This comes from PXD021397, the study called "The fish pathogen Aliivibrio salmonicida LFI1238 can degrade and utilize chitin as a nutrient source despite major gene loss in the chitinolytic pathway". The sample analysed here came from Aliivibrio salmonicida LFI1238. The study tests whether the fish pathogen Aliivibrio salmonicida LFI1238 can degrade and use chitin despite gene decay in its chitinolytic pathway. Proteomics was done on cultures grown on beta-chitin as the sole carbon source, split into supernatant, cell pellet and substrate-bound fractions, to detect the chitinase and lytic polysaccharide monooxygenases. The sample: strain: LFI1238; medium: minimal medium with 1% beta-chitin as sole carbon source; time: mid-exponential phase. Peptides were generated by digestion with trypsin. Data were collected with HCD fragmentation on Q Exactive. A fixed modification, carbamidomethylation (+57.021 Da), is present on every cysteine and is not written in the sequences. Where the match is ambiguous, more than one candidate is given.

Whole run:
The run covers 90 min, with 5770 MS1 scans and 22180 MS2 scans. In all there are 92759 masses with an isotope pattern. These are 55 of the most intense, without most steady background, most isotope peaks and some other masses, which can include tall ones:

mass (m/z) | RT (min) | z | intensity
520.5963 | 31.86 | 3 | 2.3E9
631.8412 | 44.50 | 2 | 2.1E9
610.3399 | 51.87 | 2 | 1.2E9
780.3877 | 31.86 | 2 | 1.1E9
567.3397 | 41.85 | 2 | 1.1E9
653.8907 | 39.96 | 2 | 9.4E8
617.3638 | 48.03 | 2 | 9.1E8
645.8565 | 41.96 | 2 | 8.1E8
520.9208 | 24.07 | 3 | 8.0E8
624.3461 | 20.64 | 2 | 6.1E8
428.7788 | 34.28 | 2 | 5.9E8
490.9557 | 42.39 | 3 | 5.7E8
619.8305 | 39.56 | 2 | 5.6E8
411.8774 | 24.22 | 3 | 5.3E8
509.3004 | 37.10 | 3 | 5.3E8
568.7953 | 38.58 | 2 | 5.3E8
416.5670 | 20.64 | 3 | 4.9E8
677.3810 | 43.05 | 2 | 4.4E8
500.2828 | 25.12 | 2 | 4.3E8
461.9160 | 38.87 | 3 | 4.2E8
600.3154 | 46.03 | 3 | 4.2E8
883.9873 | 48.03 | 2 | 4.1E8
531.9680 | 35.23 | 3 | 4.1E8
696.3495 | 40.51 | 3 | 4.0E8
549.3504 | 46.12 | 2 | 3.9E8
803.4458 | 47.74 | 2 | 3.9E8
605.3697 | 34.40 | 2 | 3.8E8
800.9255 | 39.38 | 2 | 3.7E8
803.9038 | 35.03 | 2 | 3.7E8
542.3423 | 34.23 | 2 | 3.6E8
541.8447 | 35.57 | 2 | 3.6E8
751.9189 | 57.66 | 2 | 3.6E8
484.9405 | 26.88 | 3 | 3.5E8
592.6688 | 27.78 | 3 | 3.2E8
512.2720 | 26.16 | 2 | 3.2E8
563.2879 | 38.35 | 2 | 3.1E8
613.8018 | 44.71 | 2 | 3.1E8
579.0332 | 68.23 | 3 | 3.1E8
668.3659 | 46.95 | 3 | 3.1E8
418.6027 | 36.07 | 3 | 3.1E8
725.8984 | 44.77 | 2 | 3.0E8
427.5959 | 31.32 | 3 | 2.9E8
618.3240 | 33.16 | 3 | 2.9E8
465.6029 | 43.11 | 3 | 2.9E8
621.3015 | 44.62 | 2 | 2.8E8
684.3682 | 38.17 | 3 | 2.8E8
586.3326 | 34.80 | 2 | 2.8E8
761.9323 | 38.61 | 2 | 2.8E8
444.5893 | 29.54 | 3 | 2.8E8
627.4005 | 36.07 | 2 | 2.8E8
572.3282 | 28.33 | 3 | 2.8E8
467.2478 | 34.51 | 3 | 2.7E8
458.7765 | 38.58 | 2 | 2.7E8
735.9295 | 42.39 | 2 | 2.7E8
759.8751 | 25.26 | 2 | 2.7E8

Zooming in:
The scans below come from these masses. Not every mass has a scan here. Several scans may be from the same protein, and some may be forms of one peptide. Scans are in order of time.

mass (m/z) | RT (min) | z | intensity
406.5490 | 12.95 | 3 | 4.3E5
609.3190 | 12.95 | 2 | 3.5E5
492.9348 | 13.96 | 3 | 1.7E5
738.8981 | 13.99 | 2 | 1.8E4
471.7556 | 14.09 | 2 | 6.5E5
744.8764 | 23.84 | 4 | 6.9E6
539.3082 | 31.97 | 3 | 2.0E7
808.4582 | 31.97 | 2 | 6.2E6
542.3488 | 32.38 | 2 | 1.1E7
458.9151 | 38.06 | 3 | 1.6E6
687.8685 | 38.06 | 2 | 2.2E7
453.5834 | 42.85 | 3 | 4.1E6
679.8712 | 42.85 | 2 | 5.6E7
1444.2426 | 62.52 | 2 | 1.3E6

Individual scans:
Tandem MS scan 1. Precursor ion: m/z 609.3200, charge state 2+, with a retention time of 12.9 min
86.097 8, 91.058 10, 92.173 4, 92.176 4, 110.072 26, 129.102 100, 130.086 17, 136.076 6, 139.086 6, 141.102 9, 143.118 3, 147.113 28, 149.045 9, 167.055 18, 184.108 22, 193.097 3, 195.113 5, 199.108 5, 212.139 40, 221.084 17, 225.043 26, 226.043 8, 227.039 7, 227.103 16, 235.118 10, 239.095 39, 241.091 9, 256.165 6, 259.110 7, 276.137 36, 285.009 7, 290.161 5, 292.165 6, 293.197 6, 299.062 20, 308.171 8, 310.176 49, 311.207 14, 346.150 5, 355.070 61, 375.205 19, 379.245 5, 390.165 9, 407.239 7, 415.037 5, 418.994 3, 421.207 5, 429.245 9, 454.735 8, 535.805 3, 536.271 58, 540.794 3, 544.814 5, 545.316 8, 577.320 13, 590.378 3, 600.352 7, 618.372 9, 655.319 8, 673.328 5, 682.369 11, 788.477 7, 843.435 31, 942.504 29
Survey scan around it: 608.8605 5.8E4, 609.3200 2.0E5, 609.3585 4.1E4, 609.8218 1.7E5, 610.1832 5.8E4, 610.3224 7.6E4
Ranked matches: {"M(+15.99)KVGIHPEYK": "confident"}
Protein: Large ribosomal subunit protein bL31 (rpmE, B6EMM4)
Ions assigned:
86.097 → imm. L/I
110.072 → imm. H
129.102 → y1-H2O
130.086 → y1-NH3
136.076 → imm. Y
147.113 → y1
212.139 → b2-CH4SO
259.110 → b2-NH3
276.137 → b2
292.165 → y2-H2O
308.171 → internal GIH
310.176 → y2
311.207 → b3-CH4SO
375.205 → b3
390.165 → internal PEY
407.239 → internal VGIH
421.207 → y3-H2O
454.735 → b8²⁺
535.805 → y9²⁺
536.271 → y4
545.316 → b5
577.320 → precursor-CH4SO²⁺
618.372 → b6-CH4SO
655.319 → y5-H2O
673.328 → y5
682.369 → b6
843.435 → y7
942.504 → y8

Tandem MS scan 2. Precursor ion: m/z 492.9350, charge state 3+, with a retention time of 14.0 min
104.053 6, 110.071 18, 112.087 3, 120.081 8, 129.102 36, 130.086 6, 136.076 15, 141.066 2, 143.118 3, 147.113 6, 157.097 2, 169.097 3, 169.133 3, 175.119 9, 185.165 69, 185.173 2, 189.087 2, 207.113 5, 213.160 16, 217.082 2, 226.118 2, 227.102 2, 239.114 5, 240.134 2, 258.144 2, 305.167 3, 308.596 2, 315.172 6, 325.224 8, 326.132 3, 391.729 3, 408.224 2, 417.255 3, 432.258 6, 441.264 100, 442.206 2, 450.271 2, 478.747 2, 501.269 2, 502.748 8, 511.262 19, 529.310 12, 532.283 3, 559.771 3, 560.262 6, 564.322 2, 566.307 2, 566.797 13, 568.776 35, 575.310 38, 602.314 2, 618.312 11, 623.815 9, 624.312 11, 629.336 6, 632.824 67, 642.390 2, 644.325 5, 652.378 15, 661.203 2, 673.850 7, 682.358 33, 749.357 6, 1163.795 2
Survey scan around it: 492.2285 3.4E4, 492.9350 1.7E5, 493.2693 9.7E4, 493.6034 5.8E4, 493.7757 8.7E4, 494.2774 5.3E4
Ranked matches: {"IVDTGGRVDRFNK": "confident"}
Protein: Large ribosomal subunit protein bL31 (rpmE, B6EMM4)
Ions assigned:
112.087 → imm. R-NH3
120.081 → imm. F
129.102 → y1-H2O
130.086 → y1-NH3
147.113 → y1
185.165 → a2
189.087 → internal DT-CO
213.160 → b2
217.082 → internal DT
408.224 → y3
564.322 → y4
566.307 → y10-H2O²⁺
566.797 → y10-NH3²⁺
575.310 → y10²⁺
623.815 → y11-H2O²⁺
624.312 → y11-NH3²⁺
632.824 → y11²⁺
673.850 → y12-NH3²⁺
682.358 → y12²⁺

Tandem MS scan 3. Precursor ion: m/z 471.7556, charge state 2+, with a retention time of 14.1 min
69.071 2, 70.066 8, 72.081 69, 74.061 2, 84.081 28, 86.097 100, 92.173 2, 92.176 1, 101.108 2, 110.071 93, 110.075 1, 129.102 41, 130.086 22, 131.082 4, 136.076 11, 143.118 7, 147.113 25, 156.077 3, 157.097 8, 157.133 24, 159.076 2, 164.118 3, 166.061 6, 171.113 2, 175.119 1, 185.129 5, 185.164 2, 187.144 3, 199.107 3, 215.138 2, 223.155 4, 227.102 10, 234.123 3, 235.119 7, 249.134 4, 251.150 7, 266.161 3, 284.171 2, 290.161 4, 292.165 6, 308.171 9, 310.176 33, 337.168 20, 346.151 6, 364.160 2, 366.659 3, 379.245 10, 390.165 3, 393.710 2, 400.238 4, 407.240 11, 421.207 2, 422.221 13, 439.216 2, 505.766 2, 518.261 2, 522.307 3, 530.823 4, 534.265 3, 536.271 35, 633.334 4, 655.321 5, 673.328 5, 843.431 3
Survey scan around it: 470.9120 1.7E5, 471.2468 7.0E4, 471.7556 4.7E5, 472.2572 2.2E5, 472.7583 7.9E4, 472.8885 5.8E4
Relative to scan 1, this peptide measures about 275.13 Da lighter. Recurring here: that scan's y1, y2, y4, y5 and y7. Shifted by that mass: scan 1's b6 to 407.240 (b4 here).
Ranked matches: {"VGIHPEYK": "confident"}
Protein: Large ribosomal subunit protein bL31 (rpmE, B6EMM4)
Ions assigned:
70.066 → imm. P
72.081 → imm. V
84.081 → imm. K-NH3
86.097 → imm. L/I
101.108 → imm. K
110.071 → imm. H
129.102 → a2
130.086 → y1-NH3
136.076 → imm. Y
143.118 → internal GI-CO
147.113 → y1
157.097 → b2
171.113 → internal GI
199.107 → internal PE-CO
223.155 → internal IH-CO
227.102 → internal PE
235.119 → internal HP
251.150 → internal IH
292.165 → y2-H2O
308.171 → internal GIH
310.176 → y2
337.168 → y5²⁺
346.151 → internal HPE-H2O
364.160 → internal HPE
379.245 → a4
390.165 → internal PEY
393.710 → y6²⁺
407.240 → b4
421.207 → y3-H2O
422.221 → y7²⁺
439.216 → y3
518.261 → y4-H2O
536.271 → y4
633.334 → b6
655.321 → y5-H2O
673.328 → y5
843.431 → y7

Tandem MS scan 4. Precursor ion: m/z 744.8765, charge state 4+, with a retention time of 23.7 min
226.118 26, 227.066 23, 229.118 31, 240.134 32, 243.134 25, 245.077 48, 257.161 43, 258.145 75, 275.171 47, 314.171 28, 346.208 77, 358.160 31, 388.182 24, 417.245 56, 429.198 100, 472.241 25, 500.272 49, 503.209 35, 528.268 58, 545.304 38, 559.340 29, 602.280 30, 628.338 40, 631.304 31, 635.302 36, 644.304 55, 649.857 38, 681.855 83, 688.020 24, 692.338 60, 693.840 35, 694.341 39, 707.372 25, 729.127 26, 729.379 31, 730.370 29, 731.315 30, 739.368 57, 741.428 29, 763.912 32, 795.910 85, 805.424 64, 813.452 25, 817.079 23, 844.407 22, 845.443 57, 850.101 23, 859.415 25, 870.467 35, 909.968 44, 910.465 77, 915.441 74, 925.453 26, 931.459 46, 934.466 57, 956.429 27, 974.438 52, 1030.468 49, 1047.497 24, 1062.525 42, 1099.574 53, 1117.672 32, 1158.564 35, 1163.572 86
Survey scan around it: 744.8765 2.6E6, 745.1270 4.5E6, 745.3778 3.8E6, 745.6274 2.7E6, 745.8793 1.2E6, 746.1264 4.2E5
Ranked matches: unassigned

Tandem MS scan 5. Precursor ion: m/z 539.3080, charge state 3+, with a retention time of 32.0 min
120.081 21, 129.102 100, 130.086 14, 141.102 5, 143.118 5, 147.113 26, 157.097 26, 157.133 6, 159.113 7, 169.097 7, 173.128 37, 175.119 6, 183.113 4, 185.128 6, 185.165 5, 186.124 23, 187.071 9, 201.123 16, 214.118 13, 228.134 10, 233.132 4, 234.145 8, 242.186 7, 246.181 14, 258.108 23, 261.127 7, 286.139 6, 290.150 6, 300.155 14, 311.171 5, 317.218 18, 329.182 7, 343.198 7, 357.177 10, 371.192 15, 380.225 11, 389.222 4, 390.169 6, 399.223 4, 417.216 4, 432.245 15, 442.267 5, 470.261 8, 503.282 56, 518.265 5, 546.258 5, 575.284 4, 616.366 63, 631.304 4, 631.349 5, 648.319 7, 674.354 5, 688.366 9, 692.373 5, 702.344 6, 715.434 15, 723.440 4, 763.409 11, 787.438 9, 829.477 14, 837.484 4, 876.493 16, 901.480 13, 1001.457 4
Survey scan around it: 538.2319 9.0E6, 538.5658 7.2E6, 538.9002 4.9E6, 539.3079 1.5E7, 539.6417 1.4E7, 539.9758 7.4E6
Ranked matches: {"IKM(+15.99)LEGVNVLADAVK": "confident"}
Protein: Chaperonin GroEL (groL1, B6ENX0)
Ions assigned:
129.102 → y1-H2O
130.086 → y1-NH3
147.113 → y1
159.113 → y3²⁺
242.186 → b2
246.181 → y2
258.108 → internal ADA
286.139 → internal EGV
300.155 → internal LEG
317.218 → y3
357.177 → internal ADAV
371.192 → internal LADA
389.222 → b3
390.169 → internal M(+15.99)LE
399.223 → internal LEGV
432.245 → y4
503.282 → y5
518.265 → internal KM(+15.99)LE
616.366 → y6
631.349 → b5
688.366 → b6
715.434 → y7
723.440 → b7-CH4SO
787.438 → b7
829.477 → y8
837.484 → b8-CH4SO
901.480 → b8

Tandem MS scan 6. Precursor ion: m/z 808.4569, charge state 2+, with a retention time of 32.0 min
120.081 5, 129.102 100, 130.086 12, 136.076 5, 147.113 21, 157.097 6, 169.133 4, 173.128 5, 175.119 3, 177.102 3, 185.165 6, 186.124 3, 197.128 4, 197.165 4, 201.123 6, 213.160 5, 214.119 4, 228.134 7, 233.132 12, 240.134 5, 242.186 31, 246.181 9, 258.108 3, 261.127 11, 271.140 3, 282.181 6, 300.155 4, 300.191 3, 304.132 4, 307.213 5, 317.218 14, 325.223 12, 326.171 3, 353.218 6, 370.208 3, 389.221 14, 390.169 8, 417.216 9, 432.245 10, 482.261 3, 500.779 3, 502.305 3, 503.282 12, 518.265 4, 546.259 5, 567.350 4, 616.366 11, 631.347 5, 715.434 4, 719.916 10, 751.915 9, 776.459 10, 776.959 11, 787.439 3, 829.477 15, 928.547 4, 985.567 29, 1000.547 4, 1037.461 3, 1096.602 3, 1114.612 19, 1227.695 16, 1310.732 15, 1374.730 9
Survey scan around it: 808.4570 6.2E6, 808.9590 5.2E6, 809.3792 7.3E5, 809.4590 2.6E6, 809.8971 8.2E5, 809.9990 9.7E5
The same neutral mass as scan 5, at another charge and at about the same time. The peaks in common include that scan's y1, y2, y3, y4, y5, y6, y7 and y8.
Ranked matches: {"IKM(+15.99)LEGVNVLADAVK": "confident"}
Protein: Chaperonin GroEL (groL1, B6ENX0)
Ions assigned:
129.102 → y1-H2O
130.086 → y1-NH3
147.113 → y1
157.097 → internal GV
185.165 → internal VL-CO
186.124 → internal VN-CO
213.160 → internal VL
214.119 → internal VN
233.132 → internal M(+15.99)L-CO
242.186 → b2
246.181 → y2
258.108 → internal ADA
261.127 → internal M(+15.99)L
271.140 → internal GVN
300.155 → internal LEG
300.191 → y3-NH3
317.218 → y3
325.223 → b3-CH4SO
370.208 → internal GVNV
389.221 → b3
390.169 → internal M(+15.99)LE
432.245 → y4
500.779 → b9²⁺
502.305 → b4
503.282 → y5
518.265 → internal KM(+15.99)LE
567.350 → b5-CH4SO
616.366 → y6
631.347 → b5
715.434 → y7
719.916 → y14-CH4SO²⁺
751.915 → y14²⁺
776.459 → precursor-CH4SO²⁺
776.959 → precursor-CH4SO²⁺+i
787.439 → b7
829.477 → y8
928.547 → y9
985.567 → y10
1000.547 → b9
1096.602 → b10-NH3
1114.612 → y11
1227.695 → y12
1310.732 → y13-CH4SO
1374.730 → y13

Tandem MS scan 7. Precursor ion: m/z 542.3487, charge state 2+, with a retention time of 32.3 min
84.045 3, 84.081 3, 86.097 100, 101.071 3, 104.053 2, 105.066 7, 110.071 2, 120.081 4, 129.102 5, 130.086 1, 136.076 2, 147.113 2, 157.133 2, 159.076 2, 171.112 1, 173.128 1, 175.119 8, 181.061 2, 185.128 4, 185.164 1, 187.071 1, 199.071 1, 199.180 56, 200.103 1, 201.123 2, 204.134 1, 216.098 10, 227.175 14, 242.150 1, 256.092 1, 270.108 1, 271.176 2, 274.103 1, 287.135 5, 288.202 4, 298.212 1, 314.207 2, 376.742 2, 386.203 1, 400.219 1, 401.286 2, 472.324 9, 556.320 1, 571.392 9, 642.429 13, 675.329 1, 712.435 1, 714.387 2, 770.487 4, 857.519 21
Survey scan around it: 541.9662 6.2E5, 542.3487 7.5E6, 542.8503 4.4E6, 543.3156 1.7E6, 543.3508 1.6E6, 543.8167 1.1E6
Ranked matches: {"LISQAVAIIR": "confident"}
Protein: YrdC-like domain-containing protein (VSAL_I1156, B6EJA9)
Ions assigned:
84.045 → imm. Q-NH3
86.097 → imm. L/I
101.071 → imm. Q
157.133 → internal AI-CO
171.112 → internal AV
173.128 → internal IS-CO
175.119 → y1
185.128 → internal AI
199.180 → a2
200.103 → internal QA
201.123 → internal IS
216.098 → internal SQ
227.175 → b2
242.150 → internal AVA
271.176 → y2-NH3
287.135 → internal SQA
288.202 → y2
298.212 → internal AII
314.207 → b3
386.203 → internal SQAV
400.219 → internal ISQA
401.286 → y3
472.324 → y4
571.392 → y5
642.429 → y6
770.487 → y7
857.519 → y8

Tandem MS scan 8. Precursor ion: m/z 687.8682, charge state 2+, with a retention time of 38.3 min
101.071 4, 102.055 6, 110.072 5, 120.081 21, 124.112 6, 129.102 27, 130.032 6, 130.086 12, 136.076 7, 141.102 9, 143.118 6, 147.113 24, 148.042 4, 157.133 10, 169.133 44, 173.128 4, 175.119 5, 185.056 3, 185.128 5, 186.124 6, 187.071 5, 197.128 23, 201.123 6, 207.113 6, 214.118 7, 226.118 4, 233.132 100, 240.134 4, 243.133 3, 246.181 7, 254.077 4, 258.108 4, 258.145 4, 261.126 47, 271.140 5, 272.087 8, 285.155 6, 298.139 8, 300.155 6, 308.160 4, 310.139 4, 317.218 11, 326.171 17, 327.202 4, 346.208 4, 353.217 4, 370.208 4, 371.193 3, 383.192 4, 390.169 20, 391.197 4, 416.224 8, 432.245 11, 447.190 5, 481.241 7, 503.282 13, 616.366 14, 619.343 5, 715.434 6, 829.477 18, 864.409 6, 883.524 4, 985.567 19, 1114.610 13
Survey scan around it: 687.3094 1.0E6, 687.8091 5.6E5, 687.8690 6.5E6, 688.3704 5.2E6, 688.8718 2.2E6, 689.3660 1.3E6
Relative to scan 6, this peptide measures about 241.18 Da lighter. Recurring here: that scan's y3, y4, y5, y6, y7, y8, y10 and y11. Moved by the same mass: that scan's b4 to 261.126 (b2 here), b5 to 390.169 (b3 here).
Ranked matches: {"M(+15.99)LEGVNVLADAVK": "confident"}
Protein: Chaperonin GroEL (groL1, B6ENX0)
Ions assigned:
102.055 → imm. E
129.102 → y1-H2O
130.086 → y1-NH3
147.113 → y1
157.133 → internal LA-CO
185.128 → internal LA
186.124 → internal VN-CO
187.071 → internal EG
197.128 → b2-CH4SO
214.118 → internal VN
233.132 → a2
243.133 → internal LE
246.181 → y2
258.108 → internal ADA
261.126 → b2
271.140 → internal GVN
300.155 → internal LEG
317.218 → y3
326.171 → b3-CH4SO
327.202 → internal NVL
370.208 → internal GVNV
371.193 → internal LADA
383.192 → b4-CH4SO
390.169 → b3
432.245 → y4
447.190 → b4
503.282 → y5
616.366 → y6
715.434 → y7
829.477 → y8
985.567 → y10
1114.610 → y11

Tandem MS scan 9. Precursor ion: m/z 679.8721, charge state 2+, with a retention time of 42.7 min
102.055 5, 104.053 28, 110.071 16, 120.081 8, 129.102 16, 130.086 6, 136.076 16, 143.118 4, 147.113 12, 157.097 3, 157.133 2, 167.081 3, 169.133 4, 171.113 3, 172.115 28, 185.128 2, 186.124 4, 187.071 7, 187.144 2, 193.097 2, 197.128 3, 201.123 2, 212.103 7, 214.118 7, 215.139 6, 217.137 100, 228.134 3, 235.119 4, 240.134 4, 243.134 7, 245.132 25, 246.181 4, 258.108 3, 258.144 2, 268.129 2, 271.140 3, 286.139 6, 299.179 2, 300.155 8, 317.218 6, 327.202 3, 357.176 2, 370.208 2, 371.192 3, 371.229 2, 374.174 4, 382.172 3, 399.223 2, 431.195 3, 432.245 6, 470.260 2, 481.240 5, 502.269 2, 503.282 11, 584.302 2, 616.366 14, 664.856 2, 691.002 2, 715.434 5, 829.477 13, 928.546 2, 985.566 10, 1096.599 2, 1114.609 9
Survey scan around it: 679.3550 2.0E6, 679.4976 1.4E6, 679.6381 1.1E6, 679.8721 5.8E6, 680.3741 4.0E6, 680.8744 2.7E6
Against scan 8, this peptide measures about 15.99 Da lighter. Shared peaks include that scan's y3, y4, y5, y6, y7, y8, y10 and y11. Moved by the same mass: that scan's b2 to 245.132, b3 to 374.174, b4 to 431.195.
Ranked matches: {"MLEGVNVLADAVK": "confident"}
Protein: Chaperonin GroEL (groL1, B6ENX0)
Ions assigned:
102.055 → imm. E
104.053 → imm. M
129.102 → y1-H2O
130.086 → y1-NH3
143.118 → internal AV-CO
147.113 → y1
157.097 → internal GV
157.133 → internal LA-CO
171.113 → internal AV
185.128 → internal LA
186.124 → internal VN-CO
187.071 → internal EG
214.118 → internal VN
215.139 → internal LE-CO
217.137 → a2
243.134 → internal LE
245.132 → b2
246.181 → y2
258.108 → internal ADA
268.129 → internal EGV-H2O
271.140 → internal GVN
286.139 → internal EGV
300.155 → internal LEG
317.218 → y3
327.202 → internal NVL
357.176 → internal ADAV
370.208 → internal GVNV
371.192 → internal LADA
374.174 → b3
399.223 → internal LEGV
431.195 → b4
432.245 → y4
503.282 → y5
616.366 → y6
715.434 → y7
829.477 → y8
928.546 → y9
985.566 → y10
1096.599 → y11-H2O
1114.609 → y11

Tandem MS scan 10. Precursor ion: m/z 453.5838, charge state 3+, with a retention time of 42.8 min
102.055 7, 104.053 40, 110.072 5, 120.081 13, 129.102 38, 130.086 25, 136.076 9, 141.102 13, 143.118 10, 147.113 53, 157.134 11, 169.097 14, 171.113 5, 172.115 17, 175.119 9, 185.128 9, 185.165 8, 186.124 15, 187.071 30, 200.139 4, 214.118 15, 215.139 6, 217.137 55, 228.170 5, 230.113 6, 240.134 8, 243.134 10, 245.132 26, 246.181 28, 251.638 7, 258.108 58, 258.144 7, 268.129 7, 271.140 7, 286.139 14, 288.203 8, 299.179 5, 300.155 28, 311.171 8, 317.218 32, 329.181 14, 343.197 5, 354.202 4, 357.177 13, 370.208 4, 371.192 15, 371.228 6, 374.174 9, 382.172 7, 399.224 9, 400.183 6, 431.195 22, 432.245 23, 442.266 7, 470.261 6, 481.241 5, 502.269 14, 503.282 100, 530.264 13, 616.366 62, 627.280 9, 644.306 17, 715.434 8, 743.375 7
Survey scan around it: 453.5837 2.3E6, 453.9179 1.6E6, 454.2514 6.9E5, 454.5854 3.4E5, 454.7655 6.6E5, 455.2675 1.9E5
The same neutral mass as scan 9, in a different charge state and at about the same time. Shared peaks include scan 9's b4, y1, y2, y3, y4, y5, y6 and y7.
Ranked matches: {"MLEGVNVLADAVK": "confident"}
Protein: Chaperonin GroEL (groL1, B6ENX0)
Ions assigned:
102.055 → imm. E
104.053 → imm. M
129.102 → y1-H2O
130.086 → y1-NH3
143.118 → internal AV-CO
147.113 → y1
157.134 → internal LA-CO
171.113 → internal AV
185.128 → internal LA
186.124 → internal VN-CO
187.071 → internal EG
214.118 → internal VN
215.139 → internal LE-CO
217.137 → a2
228.170 → y2-H2O
243.134 → internal LE
245.132 → b2
246.181 → y2
258.108 → internal ADA
268.129 → internal EGV-H2O
271.140 → internal GVN
286.139 → internal EGV
300.155 → internal LEG
317.218 → y3
357.177 → internal ADAV
370.208 → internal GVNV
371.192 → internal LADA
374.174 → b3
399.224 → internal LEGV
400.183 → internal EGVN
431.195 → b4
432.245 → y4
502.269 → a5
503.282 → y5
530.264 → b5
616.366 → y6
627.280 → b6-NH3
644.306 → b6
715.434 → y7
743.375 → b7

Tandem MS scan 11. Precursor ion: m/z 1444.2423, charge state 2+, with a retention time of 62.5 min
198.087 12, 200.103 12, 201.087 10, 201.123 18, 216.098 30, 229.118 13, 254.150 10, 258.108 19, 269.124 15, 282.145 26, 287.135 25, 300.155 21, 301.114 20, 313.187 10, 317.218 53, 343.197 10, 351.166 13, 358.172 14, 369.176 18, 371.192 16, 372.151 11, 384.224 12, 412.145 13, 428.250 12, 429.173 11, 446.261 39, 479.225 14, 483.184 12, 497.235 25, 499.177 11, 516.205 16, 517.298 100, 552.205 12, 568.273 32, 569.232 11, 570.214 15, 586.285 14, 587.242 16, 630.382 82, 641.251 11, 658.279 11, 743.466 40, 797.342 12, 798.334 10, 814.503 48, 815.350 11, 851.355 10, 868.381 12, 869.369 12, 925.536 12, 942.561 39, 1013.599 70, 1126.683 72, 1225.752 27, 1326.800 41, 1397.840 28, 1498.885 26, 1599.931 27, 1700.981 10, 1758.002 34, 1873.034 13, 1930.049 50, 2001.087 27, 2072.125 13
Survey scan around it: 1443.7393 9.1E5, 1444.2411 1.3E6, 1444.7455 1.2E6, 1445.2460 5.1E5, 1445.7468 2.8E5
Ranked matches: {"EVASQANDAAGDGTTTATVLAQAIIAEGLK as its M+1 isotope": "confident"}
Protein: Chaperonin GroEL (groL1, B6ENX0)
Ions assigned:
198.087 → internal SQ-H2O
200.103 → internal QA
201.087 → internal AE
201.123 → a2
216.098 → internal SQ
229.118 → b2
258.108 → internal DAA
269.124 → internal ASQ-H2O
282.145 → b3-H2O
287.135 → internal ASQ
300.155 → b3
301.114 → internal AND
313.187 → internal LAQ
317.218 → y3
358.172 → internal ASQA
369.176 → b4-H2O
371.192 → internal IAEG
372.151 → internal ANDA
384.224 → internal LAQA
428.250 → y4-H2O
429.173 → internal QAND
446.261 → y4
497.235 → b5-H2O
517.298 → y5
568.273 → b6-H2O
586.285 → b6
630.382 → y6
743.466 → y7
797.342 → b8-H2O
798.334 → b8-NH3
814.503 → y8
815.350 → b8
868.381 → b9-H2O
869.369 → b9-NH3
925.536 → y9-NH3
942.561 → y9
1013.599 → y10
1126.683 → y11
1225.752 → y12
1326.800 → y13
1397.840 → y14
1498.885 → y15
1599.931 → y16
1700.981 → y17
1758.002 → y18
1873.034 → y19
1930.049 → y20
2001.087 → y21
2072.125 → y22

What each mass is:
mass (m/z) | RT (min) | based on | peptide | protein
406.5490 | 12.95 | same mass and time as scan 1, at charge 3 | M(+15.99)KVGIHPEYK | rpmE
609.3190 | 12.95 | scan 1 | M(+15.99)KVGIHPEYK | rpmE
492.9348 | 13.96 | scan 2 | IVDTGGRVDRFNK | rpmE
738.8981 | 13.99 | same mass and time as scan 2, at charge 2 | IVDTGGRVDRFNK | rpmE
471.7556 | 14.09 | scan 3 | VGIHPEYK | rpmE
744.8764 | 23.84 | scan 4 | unlabelled | -
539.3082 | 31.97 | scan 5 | IKM(+15.99)LEGVNVLADAVK | groL1
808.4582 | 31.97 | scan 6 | IKM(+15.99)LEGVNVLADAVK | groL1
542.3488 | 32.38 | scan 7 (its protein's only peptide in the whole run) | LISQAVAIIR | YrdC-like domain-containing protein (B6EJA9) (rests on one peptide)
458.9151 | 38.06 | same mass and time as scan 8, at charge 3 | M(+15.99)LEGVNVLADAVK | groL1
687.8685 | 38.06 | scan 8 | M(+15.99)LEGVNVLADAVK | groL1
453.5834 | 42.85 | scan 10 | MLEGVNVLADAVK | groL1
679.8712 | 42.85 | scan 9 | MLEGVNVLADAVK | groL1
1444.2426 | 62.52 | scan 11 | EVASQANDAAGDGTTTATVLAQAIIAEGLK as its M+1 isotope | groL1

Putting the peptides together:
- Scans 1, 2 and 3: 3 peptides of Large ribosomal subunit protein bL31 (rpmE, B6EMM4). These scans cover residues 1-10 and 51-63 of its 72 residues.
- Scans 5, 6, 8, 9, 10 and 11: 3 peptides of Chaperonin GroEL (groL1, B6ENX0). These scans cover residues 14-28 and 76-105 of its 545 residues.